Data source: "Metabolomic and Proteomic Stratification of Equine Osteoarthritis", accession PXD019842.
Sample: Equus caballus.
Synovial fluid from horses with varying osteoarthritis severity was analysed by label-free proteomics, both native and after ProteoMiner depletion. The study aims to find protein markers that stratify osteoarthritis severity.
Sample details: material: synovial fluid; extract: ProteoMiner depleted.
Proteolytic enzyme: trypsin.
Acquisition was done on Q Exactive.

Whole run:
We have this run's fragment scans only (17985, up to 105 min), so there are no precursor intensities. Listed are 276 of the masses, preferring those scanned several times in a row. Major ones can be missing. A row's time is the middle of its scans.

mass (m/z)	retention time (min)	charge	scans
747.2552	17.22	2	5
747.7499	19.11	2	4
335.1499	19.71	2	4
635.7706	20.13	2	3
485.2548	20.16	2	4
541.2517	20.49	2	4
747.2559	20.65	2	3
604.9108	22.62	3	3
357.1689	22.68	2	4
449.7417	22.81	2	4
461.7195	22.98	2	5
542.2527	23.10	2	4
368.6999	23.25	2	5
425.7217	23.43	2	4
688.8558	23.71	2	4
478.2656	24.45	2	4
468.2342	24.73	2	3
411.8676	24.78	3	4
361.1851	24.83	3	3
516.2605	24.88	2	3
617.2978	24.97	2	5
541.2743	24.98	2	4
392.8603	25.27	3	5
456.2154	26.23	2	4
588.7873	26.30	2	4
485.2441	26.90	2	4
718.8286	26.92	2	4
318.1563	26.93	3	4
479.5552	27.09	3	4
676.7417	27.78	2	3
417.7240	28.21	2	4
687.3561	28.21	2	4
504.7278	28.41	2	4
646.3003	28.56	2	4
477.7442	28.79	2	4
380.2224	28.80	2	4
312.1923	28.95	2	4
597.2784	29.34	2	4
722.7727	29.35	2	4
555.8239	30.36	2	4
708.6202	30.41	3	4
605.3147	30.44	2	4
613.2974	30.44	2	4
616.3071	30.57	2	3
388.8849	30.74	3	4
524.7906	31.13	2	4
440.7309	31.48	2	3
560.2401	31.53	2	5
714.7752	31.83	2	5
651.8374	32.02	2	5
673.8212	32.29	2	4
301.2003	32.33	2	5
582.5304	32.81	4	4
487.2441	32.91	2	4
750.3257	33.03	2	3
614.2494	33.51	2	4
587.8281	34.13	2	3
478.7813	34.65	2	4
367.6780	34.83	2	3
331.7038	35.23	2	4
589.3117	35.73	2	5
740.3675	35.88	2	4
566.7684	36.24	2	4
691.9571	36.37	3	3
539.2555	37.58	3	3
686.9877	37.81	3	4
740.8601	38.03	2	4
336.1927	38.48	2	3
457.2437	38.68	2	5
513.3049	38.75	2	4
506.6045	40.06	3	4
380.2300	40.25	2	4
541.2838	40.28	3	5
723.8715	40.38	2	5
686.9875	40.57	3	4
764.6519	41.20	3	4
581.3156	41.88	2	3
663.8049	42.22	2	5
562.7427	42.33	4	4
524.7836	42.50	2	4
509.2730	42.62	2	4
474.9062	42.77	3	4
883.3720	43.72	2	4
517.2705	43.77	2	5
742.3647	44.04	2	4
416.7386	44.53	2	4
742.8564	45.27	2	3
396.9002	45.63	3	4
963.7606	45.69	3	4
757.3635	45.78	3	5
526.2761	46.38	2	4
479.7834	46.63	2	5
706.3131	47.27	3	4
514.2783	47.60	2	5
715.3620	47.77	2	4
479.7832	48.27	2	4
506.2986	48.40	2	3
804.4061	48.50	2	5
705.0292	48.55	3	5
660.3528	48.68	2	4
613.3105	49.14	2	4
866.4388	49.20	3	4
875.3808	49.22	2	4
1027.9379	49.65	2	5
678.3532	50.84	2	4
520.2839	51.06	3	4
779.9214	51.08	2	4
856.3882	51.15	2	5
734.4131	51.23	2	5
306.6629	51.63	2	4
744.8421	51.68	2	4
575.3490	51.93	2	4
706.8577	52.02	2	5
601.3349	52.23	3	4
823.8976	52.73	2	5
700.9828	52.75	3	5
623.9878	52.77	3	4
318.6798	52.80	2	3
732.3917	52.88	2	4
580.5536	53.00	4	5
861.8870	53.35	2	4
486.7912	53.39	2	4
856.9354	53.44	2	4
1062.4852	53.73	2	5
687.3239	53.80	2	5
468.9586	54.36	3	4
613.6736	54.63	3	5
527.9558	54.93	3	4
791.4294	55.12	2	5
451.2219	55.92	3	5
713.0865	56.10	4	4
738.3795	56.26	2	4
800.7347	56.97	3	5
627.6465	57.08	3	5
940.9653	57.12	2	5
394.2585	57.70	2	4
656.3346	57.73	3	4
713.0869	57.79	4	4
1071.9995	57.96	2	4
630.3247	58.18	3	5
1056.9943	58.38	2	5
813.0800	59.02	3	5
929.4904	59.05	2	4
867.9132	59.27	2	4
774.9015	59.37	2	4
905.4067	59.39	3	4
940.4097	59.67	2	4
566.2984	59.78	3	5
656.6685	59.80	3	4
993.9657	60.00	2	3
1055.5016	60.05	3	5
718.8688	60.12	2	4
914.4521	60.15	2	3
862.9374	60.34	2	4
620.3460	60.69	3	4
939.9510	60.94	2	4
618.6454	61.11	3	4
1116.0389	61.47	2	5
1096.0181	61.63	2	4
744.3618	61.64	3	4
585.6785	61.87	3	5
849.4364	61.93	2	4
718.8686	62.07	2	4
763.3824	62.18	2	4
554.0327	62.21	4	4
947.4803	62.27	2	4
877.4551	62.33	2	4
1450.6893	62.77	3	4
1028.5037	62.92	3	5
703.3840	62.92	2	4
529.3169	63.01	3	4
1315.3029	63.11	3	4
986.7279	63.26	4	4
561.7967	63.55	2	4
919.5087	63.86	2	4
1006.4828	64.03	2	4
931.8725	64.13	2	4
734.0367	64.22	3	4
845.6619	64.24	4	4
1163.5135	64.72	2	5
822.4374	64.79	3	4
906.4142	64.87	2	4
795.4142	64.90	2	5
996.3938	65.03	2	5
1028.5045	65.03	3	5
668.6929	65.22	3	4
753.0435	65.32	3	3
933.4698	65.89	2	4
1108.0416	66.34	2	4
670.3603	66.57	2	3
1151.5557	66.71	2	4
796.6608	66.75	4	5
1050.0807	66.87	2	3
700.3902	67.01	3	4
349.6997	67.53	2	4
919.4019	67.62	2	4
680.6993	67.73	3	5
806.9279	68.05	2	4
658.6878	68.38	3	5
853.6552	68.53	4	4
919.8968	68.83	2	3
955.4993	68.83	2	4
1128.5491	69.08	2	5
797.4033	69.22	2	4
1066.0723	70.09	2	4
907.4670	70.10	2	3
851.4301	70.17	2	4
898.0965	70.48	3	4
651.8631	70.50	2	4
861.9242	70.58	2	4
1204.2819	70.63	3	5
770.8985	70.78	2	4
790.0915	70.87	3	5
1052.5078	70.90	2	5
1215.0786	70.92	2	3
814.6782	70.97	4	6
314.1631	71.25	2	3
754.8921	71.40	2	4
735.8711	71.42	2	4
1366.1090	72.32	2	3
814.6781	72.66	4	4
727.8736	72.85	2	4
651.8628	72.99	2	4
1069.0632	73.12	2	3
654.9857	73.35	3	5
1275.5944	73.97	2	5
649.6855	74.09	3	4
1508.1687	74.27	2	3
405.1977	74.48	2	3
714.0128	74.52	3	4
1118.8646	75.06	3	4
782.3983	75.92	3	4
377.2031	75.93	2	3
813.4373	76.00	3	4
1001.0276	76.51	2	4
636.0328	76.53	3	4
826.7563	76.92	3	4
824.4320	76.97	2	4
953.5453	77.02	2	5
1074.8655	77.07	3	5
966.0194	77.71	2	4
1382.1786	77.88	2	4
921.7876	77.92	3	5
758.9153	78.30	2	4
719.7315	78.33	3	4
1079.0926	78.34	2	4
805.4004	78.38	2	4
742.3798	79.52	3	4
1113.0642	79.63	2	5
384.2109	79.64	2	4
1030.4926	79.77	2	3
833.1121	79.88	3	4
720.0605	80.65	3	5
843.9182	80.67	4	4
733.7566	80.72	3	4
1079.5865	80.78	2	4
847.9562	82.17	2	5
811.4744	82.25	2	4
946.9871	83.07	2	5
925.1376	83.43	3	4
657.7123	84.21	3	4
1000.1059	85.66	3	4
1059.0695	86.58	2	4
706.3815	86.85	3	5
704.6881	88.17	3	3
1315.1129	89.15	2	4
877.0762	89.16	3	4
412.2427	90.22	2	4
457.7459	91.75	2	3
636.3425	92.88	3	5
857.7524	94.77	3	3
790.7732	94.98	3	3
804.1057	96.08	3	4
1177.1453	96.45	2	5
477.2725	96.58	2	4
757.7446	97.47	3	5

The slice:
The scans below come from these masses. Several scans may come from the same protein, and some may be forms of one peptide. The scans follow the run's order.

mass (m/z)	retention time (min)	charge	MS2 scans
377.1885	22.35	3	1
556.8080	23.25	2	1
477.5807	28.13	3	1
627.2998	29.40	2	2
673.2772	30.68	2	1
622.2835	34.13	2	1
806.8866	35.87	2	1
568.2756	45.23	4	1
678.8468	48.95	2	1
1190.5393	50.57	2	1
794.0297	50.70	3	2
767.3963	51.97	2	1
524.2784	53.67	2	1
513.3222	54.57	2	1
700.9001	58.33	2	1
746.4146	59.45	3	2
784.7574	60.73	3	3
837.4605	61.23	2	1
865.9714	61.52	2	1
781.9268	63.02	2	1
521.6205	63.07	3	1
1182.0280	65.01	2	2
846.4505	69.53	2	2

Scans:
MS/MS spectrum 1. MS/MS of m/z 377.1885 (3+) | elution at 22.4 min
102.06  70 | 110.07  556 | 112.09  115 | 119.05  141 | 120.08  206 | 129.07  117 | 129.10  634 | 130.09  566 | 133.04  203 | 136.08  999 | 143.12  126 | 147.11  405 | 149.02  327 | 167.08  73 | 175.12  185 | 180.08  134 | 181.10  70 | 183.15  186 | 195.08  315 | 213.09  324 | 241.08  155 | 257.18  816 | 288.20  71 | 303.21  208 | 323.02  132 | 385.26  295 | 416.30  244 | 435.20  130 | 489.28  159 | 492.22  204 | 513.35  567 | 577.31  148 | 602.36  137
Assignment: DPM(ox)C(cam)PLPKR (medium); DPM(ox)C(cam)PPLKR (very low)
Two adjacent residues could be the other way round.
Interpreted peaks (best match):
y1 175.12
y2 303.21
y4 513.35
y4++ 257.18
b2 213.09
b2-H2O 195.08
imm. R-NH3 112.09
imm. C(cam) 133.04

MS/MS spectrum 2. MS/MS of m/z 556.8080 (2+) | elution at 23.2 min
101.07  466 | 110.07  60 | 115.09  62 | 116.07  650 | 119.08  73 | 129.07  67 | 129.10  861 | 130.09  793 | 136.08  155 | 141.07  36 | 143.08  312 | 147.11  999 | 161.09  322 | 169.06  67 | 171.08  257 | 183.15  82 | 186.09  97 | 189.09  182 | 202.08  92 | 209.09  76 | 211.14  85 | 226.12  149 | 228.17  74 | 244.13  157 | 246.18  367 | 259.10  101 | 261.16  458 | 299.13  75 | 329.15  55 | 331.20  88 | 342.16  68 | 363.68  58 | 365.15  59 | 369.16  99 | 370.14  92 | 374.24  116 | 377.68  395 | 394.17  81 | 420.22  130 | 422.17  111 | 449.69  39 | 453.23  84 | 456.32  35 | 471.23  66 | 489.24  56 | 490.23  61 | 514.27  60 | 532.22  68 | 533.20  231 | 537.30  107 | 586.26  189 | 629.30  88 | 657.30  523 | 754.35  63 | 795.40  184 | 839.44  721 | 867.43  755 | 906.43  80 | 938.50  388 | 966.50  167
Assignment: GQERDAPIVK (high)
Interpreted peaks:
y1 147.11
y2 246.18
y4 456.32
b2 186.09
b4 471.23
b5 586.26
b6 657.30
b6++ 329.15
b7 754.35
b7++ 377.68
b8 867.43
b9 966.50
y1-H2O 129.10
y1-NH3 130.09
y2-H2O 228.17
b2-NH3 169.06
b7-NH3++ 369.16
a6 629.30
a8 839.44
a9 938.50
imm. Q 101.07

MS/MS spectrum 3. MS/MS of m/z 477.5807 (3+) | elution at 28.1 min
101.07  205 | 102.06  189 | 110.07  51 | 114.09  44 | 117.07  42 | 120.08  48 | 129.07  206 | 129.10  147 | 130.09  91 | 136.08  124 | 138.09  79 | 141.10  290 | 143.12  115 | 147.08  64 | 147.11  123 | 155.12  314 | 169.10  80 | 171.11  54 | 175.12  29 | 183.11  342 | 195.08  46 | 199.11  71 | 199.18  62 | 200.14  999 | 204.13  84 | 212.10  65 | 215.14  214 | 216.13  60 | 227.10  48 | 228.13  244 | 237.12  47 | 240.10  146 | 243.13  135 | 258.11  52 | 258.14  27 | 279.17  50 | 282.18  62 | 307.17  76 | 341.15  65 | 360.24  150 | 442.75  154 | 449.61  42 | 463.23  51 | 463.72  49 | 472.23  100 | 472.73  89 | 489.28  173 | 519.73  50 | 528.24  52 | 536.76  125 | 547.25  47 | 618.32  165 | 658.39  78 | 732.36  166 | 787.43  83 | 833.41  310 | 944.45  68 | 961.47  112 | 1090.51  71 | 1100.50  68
Assignment: NLIEQTNEE(cam)RK (low)
Interpreted peaks:
y1 147.11
y3 489.28
y4 618.32
y5 732.36
y6 833.41
y7 961.47
y8 1090.51
b2 228.13
y1-H2O 129.10
y1-NH3 130.09
y7-NH3 944.45
y7-H2O++ 472.23
y7-NH3++ 472.73
y8-H2O++ 536.76
a2 200.14
imm. Q 101.07
imm. E 102.06

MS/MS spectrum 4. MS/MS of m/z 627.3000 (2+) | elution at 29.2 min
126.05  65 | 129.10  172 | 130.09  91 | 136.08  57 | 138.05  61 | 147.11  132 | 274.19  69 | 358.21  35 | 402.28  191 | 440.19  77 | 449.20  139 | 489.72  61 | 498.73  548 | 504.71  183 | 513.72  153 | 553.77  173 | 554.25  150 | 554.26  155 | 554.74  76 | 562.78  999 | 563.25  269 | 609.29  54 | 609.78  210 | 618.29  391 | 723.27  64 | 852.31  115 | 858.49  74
Assignment: no peptide assigned

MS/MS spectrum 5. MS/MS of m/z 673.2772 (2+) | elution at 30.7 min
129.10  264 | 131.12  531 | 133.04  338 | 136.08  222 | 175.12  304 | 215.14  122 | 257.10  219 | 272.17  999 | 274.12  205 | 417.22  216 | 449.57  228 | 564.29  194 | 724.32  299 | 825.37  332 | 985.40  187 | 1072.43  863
Assignment: IC(cam)SC(cam)TC(cam)FGGQR (high)
Interpreted peaks:
y1 175.12
y4 417.22
y5 564.29
y6 724.32
y7 825.37
y8 985.40
y9 1072.43
b2 274.12
imm. C(cam) 133.04

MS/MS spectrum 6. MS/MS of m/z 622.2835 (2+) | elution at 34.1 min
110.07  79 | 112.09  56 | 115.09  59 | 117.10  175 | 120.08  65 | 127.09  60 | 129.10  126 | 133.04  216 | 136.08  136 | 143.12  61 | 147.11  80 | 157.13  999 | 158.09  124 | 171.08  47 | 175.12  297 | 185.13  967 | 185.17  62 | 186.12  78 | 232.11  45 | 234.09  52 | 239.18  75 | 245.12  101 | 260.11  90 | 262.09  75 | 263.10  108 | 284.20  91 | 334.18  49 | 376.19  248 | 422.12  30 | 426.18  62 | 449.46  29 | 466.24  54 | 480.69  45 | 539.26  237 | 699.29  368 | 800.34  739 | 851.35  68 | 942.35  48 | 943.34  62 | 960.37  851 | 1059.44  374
Assignment: ALVC(cam)TC(cam)YGGSR (high)
Interpreted peaks:
y1 175.12
y4 376.19
y5 539.26
y6 699.29
y7 800.34
y8 960.37
y8++ 480.69
y9 1059.44
b2 185.13
b3 284.20
y1-NH3 158.09
y2-NH3 245.12
y8-H2O 942.35
y8-NH3 943.34
a2 157.13
internal-VC(cam)-CO 232.11
internal-C(cam)T-CO 234.09
internal-VC(cam) 260.11
internal-C(cam)T 262.09
internal-C(cam)TC(cam) 422.12
imm. R-NH3 112.09
imm. C(cam) 133.04
imm. Y 136.08

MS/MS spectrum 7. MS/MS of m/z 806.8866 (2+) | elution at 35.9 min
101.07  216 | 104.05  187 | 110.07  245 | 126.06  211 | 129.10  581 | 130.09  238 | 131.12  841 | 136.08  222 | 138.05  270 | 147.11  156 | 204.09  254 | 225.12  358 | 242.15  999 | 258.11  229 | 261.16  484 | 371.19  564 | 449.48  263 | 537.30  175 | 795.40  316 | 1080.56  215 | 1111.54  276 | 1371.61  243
Assignment: LQEMSTQGSNYINK (high)
Interpreted peaks:
y1 147.11
y2 261.16
y4 537.30
y7 795.40
y10 1111.54
y12 1371.61
b2 242.15
b3 371.19
y1-H2O 129.10
y1-NH3 130.09
b2-NH3 225.12
internal-QE 258.11
imm. Q 101.07
imm. M 104.05
imm. Y 136.08

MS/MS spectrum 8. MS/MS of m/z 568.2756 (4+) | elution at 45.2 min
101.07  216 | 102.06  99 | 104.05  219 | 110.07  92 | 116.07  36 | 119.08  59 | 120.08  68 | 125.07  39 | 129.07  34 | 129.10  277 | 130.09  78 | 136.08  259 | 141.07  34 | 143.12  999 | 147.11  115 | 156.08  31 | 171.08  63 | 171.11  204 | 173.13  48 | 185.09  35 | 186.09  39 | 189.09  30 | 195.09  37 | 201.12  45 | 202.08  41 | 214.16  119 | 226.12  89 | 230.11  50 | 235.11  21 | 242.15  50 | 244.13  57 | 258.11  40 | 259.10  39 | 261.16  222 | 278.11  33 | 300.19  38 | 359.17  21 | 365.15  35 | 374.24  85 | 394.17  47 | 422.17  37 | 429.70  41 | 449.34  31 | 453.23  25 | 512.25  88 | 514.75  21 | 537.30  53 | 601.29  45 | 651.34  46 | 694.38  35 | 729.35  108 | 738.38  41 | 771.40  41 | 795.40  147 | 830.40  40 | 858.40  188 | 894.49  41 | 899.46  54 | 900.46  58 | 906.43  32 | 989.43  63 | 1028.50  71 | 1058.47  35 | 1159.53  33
Against scan 7, this peptide measures about 657.31 Da heavier. The peaks in common include scan 7's y1, y2, y4 and y7. Moved by the same mass: scan 7's b2 to 899.46 (b8 here), b3 to 1028.50 (b9 here).
Assignment: AVSDRELQEMSTQGSNYINK (high)
Interpreted peaks:
y1 147.11
y2 261.16
y3 374.24
y4 537.30
y5 651.34
y6 738.38
y7 795.40
b2 171.11
b7 771.40
b8 899.46
b9 1028.50
b9++ 514.75
b10 1159.53
y1-H2O 129.10
y1-NH3 130.09
y2-NH3 244.13
y8-NH3 906.43
y8-H2O++ 453.23
b5-NH3 512.25
b16-H2O++ 858.40
a2 143.12
internal-ST-H2O 171.08
internal-QG 186.09
internal-ST 189.09
internal-SN 202.08
internal-LQ-CO 214.16
internal-TQ 230.11
internal-LQ 242.15
internal-QE 258.11
internal-GSN 259.10
internal-NY 278.11
internal-SDR 359.17
internal-SNY 365.15
internal-GSNY 422.17
imm. Q 101.07
imm. E 102.06
imm. M 104.05
imm. Y 136.08
b8 isotope 900.46

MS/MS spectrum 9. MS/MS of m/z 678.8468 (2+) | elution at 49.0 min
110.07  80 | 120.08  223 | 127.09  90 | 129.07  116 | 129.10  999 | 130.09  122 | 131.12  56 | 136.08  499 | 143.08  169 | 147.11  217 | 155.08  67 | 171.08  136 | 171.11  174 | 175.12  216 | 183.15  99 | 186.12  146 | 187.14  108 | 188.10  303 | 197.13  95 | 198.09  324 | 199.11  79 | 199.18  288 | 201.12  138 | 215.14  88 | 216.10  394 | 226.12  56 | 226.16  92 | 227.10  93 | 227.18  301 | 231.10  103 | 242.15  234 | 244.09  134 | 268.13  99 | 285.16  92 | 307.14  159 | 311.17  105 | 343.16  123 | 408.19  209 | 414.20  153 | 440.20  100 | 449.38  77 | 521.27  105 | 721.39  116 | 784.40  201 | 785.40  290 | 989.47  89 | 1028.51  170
Assignment: NTISGYSLLTC(cam)K (high)
Interpreted peaks:
y1 147.11
y2 307.14
y3 408.19
y4 521.27
y6 721.39
y9 1028.51
b2 216.10
y1-H2O 129.10
y1-NH3 130.09
b2-H2O 198.09
b3-H2O 311.17
a2 188.10
imm. Y 136.08

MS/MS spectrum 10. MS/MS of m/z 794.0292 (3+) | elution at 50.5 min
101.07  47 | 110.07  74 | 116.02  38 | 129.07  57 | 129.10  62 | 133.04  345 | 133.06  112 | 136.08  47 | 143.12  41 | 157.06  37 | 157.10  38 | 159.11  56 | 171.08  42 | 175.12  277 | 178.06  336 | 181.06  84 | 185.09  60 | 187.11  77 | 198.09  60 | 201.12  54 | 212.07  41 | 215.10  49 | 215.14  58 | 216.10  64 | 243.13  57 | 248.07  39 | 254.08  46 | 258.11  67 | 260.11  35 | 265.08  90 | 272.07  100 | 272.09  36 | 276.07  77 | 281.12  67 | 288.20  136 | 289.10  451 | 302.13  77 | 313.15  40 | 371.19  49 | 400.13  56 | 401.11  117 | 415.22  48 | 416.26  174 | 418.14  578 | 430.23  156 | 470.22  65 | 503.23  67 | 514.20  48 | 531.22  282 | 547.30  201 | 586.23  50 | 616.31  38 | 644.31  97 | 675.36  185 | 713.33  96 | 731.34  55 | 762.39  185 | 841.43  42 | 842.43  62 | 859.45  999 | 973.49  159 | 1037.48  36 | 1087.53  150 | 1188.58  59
Assignment: C(cam)QEILSVDC(cam)STNNPSQMQLR (high)
Interpreted peaks:
y1 175.12
y2 288.20
y3 416.26
y4 547.30
y5 675.36
y6 762.39
y7 859.45
y7++ 430.23
y8 973.49
y9 1087.53
y10 1188.58
b2 289.10
b3 418.14
b4 531.22
b5 644.31
b6 731.34
y7-H2O 841.43
y18-H2O++ 1037.48
b2-NH3 272.07
b3-H2O 400.13
b3-NH3 401.11
b4-NH3 514.20
b6-H2O 713.33
a1 133.04
a4 503.23
a5 616.31
internal-PS-CO 157.10
internal-SV-CO 159.11
internal-PS 185.09
internal-SV 187.11
internal-TN-H2O 198.09
internal-LS 201.12
internal-VD 215.10
internal-EI-CO 215.14
internal-TN 216.10
internal-EI 243.13
internal-C(cam)S 248.07
internal-QE 258.11
internal-QM 260.11
internal-DC(cam) 276.07
internal-SVD 302.13
internal-PSQ 313.15
internal-QEI 371.19
internal-LSVD 415.22
imm. Q 101.07

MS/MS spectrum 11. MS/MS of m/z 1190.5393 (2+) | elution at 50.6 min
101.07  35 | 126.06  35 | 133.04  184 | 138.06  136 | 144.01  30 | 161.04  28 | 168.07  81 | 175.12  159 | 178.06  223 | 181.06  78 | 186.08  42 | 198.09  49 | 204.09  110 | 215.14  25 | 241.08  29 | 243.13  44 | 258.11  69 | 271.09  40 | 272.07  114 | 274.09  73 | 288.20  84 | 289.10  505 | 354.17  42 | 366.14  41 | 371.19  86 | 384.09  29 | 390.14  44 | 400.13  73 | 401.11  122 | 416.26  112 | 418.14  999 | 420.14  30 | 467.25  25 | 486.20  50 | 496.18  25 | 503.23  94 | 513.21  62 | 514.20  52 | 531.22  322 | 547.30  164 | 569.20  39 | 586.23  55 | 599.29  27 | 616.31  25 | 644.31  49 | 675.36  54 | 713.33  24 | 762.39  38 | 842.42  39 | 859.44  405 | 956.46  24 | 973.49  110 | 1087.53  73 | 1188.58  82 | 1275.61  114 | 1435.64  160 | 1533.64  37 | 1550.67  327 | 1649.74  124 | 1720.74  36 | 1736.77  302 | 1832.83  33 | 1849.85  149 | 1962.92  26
Same neutral mass as scan 10, at another charge and at about the same time. Recurring here: that scan's y3, y4, y5, y6, y7, y8, y9 and y10.
Assignment: C(cam)QEILSVDC(cam)STNNPSQMQLR (high)
Interpreted peaks:
y1 175.12
y2 288.20
y3 416.26
y4 547.30
y5 675.36
y6 762.39
y7 859.44
y8 973.49
y9 1087.53
y10 1188.58
y11 1275.61
y12 1435.64
y13 1550.67
y14 1649.74
y15 1736.77
y16 1849.85
b2 289.10
b3 418.14
b4 531.22
b5 644.31
y7-NH3 842.42
y8-NH3 956.46
y13-NH3 1533.64
y16-NH3 1832.83
b2-H2O 271.09
b2-NH3 272.07
b3-H2O 400.13
b3-NH3 401.11
b4-H2O 513.21
b4-NH3 514.20
b6-H2O 713.33
a1 133.04
a3 390.14
a4 503.23
a5 616.31
internal-EI-CO 215.14
internal-EI 243.13
internal-QE 258.11
internal-QEI 371.19
imm. Q 101.07

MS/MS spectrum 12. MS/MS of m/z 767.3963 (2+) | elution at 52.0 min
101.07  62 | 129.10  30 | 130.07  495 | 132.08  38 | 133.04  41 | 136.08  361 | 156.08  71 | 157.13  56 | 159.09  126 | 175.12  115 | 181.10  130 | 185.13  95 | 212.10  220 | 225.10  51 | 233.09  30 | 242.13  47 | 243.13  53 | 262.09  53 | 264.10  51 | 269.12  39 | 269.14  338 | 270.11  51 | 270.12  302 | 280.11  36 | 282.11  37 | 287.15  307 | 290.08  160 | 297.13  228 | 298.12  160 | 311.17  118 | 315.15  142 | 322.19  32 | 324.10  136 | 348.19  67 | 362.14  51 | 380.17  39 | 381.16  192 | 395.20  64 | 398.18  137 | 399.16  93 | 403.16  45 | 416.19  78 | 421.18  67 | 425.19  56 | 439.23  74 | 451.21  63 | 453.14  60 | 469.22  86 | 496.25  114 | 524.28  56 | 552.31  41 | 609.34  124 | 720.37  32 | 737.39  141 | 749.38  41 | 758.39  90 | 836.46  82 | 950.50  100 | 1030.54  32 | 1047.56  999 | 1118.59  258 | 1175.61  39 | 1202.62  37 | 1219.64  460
Assignment: QWTAPNVQLTGYR (high)
Interpreted peaks:
y1 175.12
y3 395.20
y4 496.25
y5 609.34
y6 737.39
y7 836.46
y8 950.50
y9 1047.56
y9++ 524.28
y10 1118.59
y11 1219.64
b2 315.15
b3 416.19
y6-NH3 720.37
y9-NH3 1030.54
y11-NH3 1202.62
b2-H2O 297.13
b2-NH3 298.12
b3-H2O 398.18
b3-NH3 399.16
b4-H2O 469.22
a1 101.07
a2 287.15
precursor-H2O++ 758.39
internal-PN 212.10
internal-PNV 311.17
internal-PNVQ 439.23
internal-PNVQL 552.31
imm. Y 136.08
imm. W 159.09

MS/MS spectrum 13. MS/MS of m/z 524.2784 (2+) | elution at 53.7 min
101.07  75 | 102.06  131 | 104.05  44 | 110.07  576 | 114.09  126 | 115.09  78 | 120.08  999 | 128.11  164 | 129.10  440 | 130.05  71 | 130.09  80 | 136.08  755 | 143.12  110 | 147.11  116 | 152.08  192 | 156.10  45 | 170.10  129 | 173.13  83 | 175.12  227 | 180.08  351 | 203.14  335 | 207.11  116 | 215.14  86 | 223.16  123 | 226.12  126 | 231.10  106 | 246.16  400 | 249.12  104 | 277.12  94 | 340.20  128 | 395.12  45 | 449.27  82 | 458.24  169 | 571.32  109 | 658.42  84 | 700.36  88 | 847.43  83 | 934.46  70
Assignment: LSFELPDAR (high)
Interpreted peaks:
y1 175.12
y2 246.16
y4 458.24
y5 571.32
y6 700.36
y7 847.43
y8 934.46
a2 173.13
imm. E 102.06
imm. F 120.08

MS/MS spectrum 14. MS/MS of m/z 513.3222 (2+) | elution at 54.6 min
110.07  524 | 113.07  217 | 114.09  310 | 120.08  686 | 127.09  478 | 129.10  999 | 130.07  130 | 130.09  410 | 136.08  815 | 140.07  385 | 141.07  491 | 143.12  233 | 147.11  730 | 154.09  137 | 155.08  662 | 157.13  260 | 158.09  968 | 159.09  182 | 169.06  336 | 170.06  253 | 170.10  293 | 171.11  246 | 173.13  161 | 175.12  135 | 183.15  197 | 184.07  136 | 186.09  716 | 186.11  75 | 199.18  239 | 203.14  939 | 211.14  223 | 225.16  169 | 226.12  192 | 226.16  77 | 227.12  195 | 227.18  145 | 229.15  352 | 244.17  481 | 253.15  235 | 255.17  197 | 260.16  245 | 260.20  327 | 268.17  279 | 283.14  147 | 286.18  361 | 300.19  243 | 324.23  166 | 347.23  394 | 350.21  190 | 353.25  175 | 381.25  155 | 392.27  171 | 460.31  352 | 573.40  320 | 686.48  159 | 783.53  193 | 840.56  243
Assignment: NAGPLLISLK (high)
Interpreted peaks:
y1 147.11
y2 260.20
y3 347.23
y4 460.31
y5 573.40
y6 686.48
y7 783.53
y7++ 392.27
y8 840.56
b2 186.09
y1-H2O 129.10
y1-NH3 130.09
b2-NH3 169.06
a2 158.09
internal-AGP 226.12
internal-GPL 268.17
internal-PLL 324.23
internal-GPLL 381.25

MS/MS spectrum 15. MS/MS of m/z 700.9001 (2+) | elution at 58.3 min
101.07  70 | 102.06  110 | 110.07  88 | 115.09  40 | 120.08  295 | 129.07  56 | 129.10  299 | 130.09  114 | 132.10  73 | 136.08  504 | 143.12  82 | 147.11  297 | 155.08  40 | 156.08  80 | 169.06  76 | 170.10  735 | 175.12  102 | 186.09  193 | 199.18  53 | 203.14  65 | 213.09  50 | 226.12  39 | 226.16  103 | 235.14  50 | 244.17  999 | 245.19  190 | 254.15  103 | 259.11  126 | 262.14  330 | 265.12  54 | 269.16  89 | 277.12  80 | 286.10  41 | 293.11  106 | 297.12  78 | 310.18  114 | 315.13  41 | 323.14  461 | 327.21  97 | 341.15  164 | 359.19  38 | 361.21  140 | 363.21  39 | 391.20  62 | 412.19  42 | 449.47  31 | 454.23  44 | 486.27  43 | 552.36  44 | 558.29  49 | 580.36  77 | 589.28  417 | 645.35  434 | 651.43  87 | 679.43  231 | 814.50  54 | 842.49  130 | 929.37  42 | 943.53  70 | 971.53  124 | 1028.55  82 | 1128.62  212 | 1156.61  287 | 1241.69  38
Assignment: GLRPGVVYEGQLI (high)
Interpreted peaks:
y1 132.10
y2 245.19
b3 327.21
b6 580.36
b7 679.43
b8 842.49
b9 971.53
b9++ 486.27
b10 1028.55
b11 1156.61
a2 143.12
a6 552.36
a7 651.43
a8 814.50
a9 943.53
a11 1128.62
internal-PGV 254.15
internal-EGQ-H2O 297.12
internal-EGQ 315.13
imm. Q 101.07
imm. E 102.06
imm. Y 136.08

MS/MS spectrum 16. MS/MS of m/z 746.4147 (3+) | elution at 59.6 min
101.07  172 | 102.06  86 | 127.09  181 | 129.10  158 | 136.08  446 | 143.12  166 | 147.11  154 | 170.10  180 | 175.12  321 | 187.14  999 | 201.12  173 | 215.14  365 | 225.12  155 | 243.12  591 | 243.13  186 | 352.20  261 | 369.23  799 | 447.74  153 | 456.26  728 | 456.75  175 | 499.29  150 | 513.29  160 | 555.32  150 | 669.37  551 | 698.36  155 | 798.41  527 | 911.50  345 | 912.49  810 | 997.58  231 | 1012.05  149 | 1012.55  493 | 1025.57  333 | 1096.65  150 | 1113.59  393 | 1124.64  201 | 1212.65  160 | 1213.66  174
Assignment: TLTSRPAQGIVTTLENVSPPR (high)
Interpreted peaks:
y1 175.12
y3 369.23
y4 456.26
y5 555.32
y6 669.37
y7 798.41
y8 911.50
y9 1012.55
y10 1113.59
y11 1212.65
y19++ 1012.05
b2 215.14
b9 912.49
b9++ 456.75
b10 1025.57
b10++ 513.29
b11 1124.64
y3-NH3 352.20
b9-H2O++ 447.74
a2 187.14
a10 997.58
a11 1096.65
internal-VT 201.12
internal-LE-H2O 225.12
internal-LE 243.13
imm. Q 101.07
imm. E 102.06
y11 isotope 1213.66

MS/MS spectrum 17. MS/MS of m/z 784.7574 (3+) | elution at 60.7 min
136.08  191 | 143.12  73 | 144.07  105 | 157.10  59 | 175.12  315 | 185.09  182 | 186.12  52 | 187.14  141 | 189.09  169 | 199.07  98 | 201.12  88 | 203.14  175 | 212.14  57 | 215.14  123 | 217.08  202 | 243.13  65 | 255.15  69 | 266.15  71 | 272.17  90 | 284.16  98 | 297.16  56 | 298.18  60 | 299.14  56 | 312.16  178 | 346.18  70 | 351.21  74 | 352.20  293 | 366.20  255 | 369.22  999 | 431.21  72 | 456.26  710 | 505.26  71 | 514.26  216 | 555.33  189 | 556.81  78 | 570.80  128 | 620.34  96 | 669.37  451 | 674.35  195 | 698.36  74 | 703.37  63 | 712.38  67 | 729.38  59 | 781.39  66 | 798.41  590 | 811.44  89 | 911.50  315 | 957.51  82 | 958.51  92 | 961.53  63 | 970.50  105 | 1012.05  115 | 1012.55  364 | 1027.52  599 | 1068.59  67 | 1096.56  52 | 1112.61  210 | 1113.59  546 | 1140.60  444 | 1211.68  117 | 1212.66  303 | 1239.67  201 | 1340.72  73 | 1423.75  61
Against scan 16, the neutral mass is about 115.03 Da heavier. Shared peaks include scan 16's y5, y6, y7, y8, y9, y10, y11 and y19++. Shifted by that mass, divided by the ion's charge: that scan's b9 to 1027.52 (b10 here), b9++ to 514.26 (b10++ here), b10 to 1140.60 (b11 here), b10++ to 570.80 (b11++ here), b11 to 1239.67 (b12 here).
Assignment: DTLTSRPAQGIVTTLENVSPPR (high)
Interpreted peaks:
y1 175.12
y2 272.17
y3 369.22
y4 456.26
y5 555.33
y6 669.37
y7 798.41
y8 911.50
y9 1012.55
y10 1113.59
y11 1212.66
y18++ 961.53
y19++ 1012.05
y20++ 1068.59
b2 217.08
b4 431.21
b6 674.35
b9 970.50
b10 1027.52
b10++ 514.26
b11 1140.60
b11++ 570.80
b12 1239.67
b12++ 620.34
b13 1340.72
y2-NH3 255.15
y3-H2O 351.21
y3-NH3 352.20
y7-NH3 781.39
y10-NH3 1096.56
b2-H2O 199.07
b3-H2O 312.16
b10-H2O++ 505.26
b14-H2O 1423.75
b14-H2O++ 712.38
a2 189.09
a11 1112.61
a12 1211.68
internal-SP-CO 157.10
internal-SP 185.09
internal-TL-CO 187.14
internal-VT 201.12
internal-TL 215.14
internal-LE 243.13
internal-VSP-H2O 266.15
internal-VSP 284.16
internal-PAQ 297.16

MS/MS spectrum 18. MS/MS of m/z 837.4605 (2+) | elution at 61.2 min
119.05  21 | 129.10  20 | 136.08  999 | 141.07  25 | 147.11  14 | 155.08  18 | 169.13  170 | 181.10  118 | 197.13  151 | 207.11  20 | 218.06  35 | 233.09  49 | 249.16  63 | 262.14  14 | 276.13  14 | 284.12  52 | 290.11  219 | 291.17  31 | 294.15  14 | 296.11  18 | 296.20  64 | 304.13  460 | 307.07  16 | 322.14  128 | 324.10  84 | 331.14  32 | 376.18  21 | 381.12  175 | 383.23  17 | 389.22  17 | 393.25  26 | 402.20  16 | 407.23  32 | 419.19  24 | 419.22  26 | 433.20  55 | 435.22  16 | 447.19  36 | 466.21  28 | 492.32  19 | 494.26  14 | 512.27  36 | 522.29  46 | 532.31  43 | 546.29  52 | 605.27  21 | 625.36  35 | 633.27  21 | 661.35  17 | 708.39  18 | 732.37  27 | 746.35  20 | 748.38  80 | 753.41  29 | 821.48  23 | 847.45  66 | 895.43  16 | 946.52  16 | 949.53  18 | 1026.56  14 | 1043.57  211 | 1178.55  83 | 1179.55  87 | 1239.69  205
Assignment: GTYIPVPVVSELQSGK (high)
Interpreted peaks:
y1 147.11
y3 291.17
y4 419.22
y5 532.31
y6 661.35
y7 748.38
y8 847.45
y9 946.52
y10 1043.57
y10++ 522.29
y12 1239.69
b3 322.14
b4 435.22
y1-H2O 129.10
y4-NH3 402.20
b2-H2O 141.07
b3-H2O 304.13
a3 294.15
a4 407.23
internal-PV-CO 169.13
internal-PV 197.13
internal-VPV 296.20
internal-PVVS 383.23
internal-PVPV 393.25
internal-PVPVV 492.32
internal-PVVSE 512.27
internal-PVVSEL 625.36
imm. Y 136.08
Likely co-fragmented peptide: YC(cam)GLPGEYWLGNDK, charge 2, m/z 836.38; its peaks: y2 262.14, b2 324.10, y3 376.18, b3 381.12, y4 433.20, y5 546.29, y6 732.37, y7 895.43, y10 1178.55

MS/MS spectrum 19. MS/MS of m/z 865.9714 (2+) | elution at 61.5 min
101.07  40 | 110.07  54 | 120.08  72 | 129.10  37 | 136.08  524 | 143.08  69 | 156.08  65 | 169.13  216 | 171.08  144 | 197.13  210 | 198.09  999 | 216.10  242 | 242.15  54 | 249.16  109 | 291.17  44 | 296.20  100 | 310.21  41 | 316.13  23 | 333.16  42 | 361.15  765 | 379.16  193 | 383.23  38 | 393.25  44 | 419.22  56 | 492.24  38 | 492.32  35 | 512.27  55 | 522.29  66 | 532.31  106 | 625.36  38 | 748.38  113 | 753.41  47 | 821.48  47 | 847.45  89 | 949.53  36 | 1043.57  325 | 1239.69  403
Against scan 18, this peptide measures about 57.02 Da heavier. The peaks in common include that scan's y3, y4, y5, y7, y8, y10, y10++ and y12. Shifted by that mass: scan 18's b3 to 379.16, b4 to 492.24.
Assignment: (cam)-GTYIPVPVVSELQSGK (medium)
Interpreted peaks:
y3 291.17
y4 419.22
y5 532.31
y7 748.38
y8 847.45
y10 1043.57
y10++ 522.29
y12 1239.69
b2 216.10
b3 379.16
b4 492.24
y1-H2O 129.10
b2-H2O 198.09
b3-H2O 361.15
internal-PV-CO 169.13
internal-PV 197.13
internal-LQ 242.15
internal-VPV 296.20
internal-IPV 310.21
internal-PVVS 383.23
internal-PVPV 393.25
internal-PVPVV 492.32
internal-PVVSE 512.27
internal-PVVSEL 625.36
imm. Q 101.07
imm. Y 136.08

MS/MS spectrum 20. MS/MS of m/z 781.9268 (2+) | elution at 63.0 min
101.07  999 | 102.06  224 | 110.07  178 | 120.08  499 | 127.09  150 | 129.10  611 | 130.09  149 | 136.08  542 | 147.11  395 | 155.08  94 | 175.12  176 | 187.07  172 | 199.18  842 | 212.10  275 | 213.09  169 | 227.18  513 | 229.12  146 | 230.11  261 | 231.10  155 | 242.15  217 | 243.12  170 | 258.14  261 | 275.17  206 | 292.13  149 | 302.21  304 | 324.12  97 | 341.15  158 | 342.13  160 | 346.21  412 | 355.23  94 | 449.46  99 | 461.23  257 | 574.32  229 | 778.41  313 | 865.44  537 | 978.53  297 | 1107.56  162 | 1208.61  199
Assignment: LLQTELSGFLDAQK (high)
Interpreted peaks:
y1 147.11
y2 275.17
y3 346.21
y4 461.23
y5 574.32
y7 778.41
y8 865.44
y9 978.53
y10 1107.56
y11 1208.61
b2 227.18
b3 355.23
y1-H2O 129.10
y1-NH3 130.09
y2-NH3 258.14
a2 199.18
internal-DA 187.07
internal-QT-H2O 212.10
internal-TE-H2O 213.09
internal-LD 229.12
internal-QT 230.11
internal-TE 231.10
internal-LQ 242.15
internal-SGF 292.13
imm. Q 101.07
imm. E 102.06
imm. F 120.08

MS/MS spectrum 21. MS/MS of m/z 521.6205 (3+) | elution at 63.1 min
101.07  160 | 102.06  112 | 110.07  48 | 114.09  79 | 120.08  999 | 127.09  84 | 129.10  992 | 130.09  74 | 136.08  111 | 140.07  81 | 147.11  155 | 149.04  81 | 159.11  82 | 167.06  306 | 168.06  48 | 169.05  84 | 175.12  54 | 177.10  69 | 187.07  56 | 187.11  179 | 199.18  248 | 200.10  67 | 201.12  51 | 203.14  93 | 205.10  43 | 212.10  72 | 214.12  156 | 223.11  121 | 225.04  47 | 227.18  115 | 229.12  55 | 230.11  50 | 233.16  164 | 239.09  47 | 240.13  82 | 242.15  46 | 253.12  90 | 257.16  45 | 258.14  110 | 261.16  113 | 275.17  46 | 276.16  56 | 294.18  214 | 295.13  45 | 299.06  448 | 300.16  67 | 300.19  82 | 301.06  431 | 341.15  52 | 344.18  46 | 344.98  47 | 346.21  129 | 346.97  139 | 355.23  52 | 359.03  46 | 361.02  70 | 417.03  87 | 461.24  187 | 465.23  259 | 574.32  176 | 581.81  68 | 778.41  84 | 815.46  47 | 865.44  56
The same neutral mass as scan 20, in a different charge state and at about the same time. The peaks in common include that scan's b3, y1, y2, y3, y4, y5, y7 and y8.
Assignment: LLQTELSGFLDAQK (high)
Interpreted peaks:
y1 147.11
y2 275.17
y3 346.21
y4 461.24
y5 574.32
y7 778.41
y8 865.44
b2 227.18
b3 355.23
y1-H2O 129.10
y1-NH3 130.09
y2-H2O 257.16
y2-NH3 258.14
a2 199.18
internal-LDA 300.16
internal-TEL 344.18
imm. Q 101.07
imm. E 102.06
imm. F 120.08

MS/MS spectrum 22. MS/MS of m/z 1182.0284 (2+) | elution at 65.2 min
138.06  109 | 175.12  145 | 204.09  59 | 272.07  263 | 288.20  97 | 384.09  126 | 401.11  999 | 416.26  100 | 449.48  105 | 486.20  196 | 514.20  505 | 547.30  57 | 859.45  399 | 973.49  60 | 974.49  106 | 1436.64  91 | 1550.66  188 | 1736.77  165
Relative to scan 11, this peptide measures about 17.02 Da lighter. Recurring here: that scan's y1, y2, y3, y4, y7, y8, y13 and y15. Moved by the same mass: that scan's b2 to 272.07, b3 to 401.11, b4 to 514.20.
Assignment: C(cam)Q(-nh3)EILSVDC(cam)STNNPSQMQLR (medium)
Interpreted peaks:
y1 175.12
y2 288.20
y3 416.26
y4 547.30
y7 859.45
y8 973.49
y13 1550.66
y15 1736.77
b2 272.07
b3 401.11
b4 514.20
b3-NH3 384.09
a4 486.20

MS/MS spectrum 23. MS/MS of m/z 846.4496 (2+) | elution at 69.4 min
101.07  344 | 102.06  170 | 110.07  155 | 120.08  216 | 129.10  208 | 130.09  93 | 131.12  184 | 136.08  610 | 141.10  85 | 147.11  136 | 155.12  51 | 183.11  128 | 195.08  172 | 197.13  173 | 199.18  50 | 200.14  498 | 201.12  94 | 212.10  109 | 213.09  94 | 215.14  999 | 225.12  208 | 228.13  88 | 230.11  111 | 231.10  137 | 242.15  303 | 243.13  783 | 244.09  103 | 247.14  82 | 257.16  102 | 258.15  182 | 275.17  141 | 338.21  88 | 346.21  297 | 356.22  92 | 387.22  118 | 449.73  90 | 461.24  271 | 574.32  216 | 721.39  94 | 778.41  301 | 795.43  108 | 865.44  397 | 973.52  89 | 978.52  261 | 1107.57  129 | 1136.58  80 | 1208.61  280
Relative to scan 21, the neutral mass is about 129.04 Da heavier. Shared peaks include scan 21's y1, y2, y3, y4, y5, y7 and y8. Shifted by that mass: that scan's b2 to 356.22 (b3 here).
Assignment: ELLQTELSGFLDAQK (high)
Interpreted peaks:
y1 147.11
y2 275.17
y3 346.21
y4 461.24
y5 574.32
y6 721.39
y7 778.41
y8 865.44
y9 978.52
y10 1107.57
y11 1208.61
b2 243.13
b3 356.22
y1-H2O 129.10
y1-NH3 130.09
y2-H2O 257.16
y2-NH3 258.15
b2-H2O 225.12
b3-H2O 338.21
a1 102.06
a2 215.14
internal-LS-H2O 183.11
internal-LS 201.12
internal-QT-H2O 212.10
internal-TE-H2O 213.09
internal-QT 230.11
internal-TE 231.10
internal-LQ 242.15
imm. Q 101.07
imm. F 120.08

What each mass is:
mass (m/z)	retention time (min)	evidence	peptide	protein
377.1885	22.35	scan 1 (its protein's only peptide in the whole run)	DPM(ox)C(cam)PLPKR (uncertain)	ALMS1, if the peptide is right (rests on one peptide)
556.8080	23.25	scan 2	GQERDAPIVK	FN1
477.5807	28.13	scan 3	NLIEQTNEE(cam)RK (uncertain)	CLU, if the peptide is right
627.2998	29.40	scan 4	unlabelled	-
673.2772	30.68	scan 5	IC(cam)SC(cam)TC(cam)FGGQR	FN1
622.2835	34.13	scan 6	ALVC(cam)TC(cam)YGGSR	FN1
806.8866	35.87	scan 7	LQEMSTQGSNYINK	CLU
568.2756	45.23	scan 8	AVSDRELQEMSTQGSNYINK	CLU
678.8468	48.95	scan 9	NTISGYSLLTC(cam)K	KLKB1
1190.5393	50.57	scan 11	C(cam)QEILSVDC(cam)STNNPSQMQLR	CLU
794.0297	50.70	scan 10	C(cam)QEILSVDC(cam)STNNPSQMQLR	CLU
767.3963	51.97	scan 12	QWTAPNVQLTGYR	FN1
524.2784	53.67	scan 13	LSFELPDAR	CASP1
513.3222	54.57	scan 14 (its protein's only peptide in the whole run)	NAGPLLISLK	CORO1A (rests on one peptide)
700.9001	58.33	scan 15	GLRPGVVYEGQLI	FN1
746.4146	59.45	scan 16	TLTSRPAQGIVTTLENVSPPR	FN1
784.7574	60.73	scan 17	DTLTSRPAQGIVTTLENVSPPR	FN1
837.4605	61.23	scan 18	GTYIPVPVVSELQSGK	F13A1
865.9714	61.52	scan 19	(cam)-GTYIPVPVVSELQSGK (uncertain)	F13A1, if the peptide is right
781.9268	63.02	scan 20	LLQTELSGFLDAQK	S100A1
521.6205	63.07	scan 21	LLQTELSGFLDAQK	S100A1
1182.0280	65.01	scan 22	C(cam)Q(-nh3)EILSVDC(cam)STNNPSQMQLR (uncertain)	CLU, if the peptide is right
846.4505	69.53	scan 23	ELLQTELSGFLDAQK	S100A1

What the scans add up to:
- Scans 2, 5, 6, 12, 15, 16 and 17: 7 peptides of Fibronectin (FN1, Q28377). These scans cover residues 73-83, 670-682, 1159-1168, 1832-1844, 1888-1909 and 2407-2417 of its 2477 residues.
- Scans 7, 8, 10 and 11: 3 peptides of Clusterin (CLU, Q29482). These scans cover residues 24-43 and 305-324 of its 449 residues. Scans 3 and 22 may belong here too.
- Scans 20, 21 and 23: 2 peptides of Protein S100-A1 (S100A1, F6UNB9). These scans cover residues 180-194 of its 238 residues.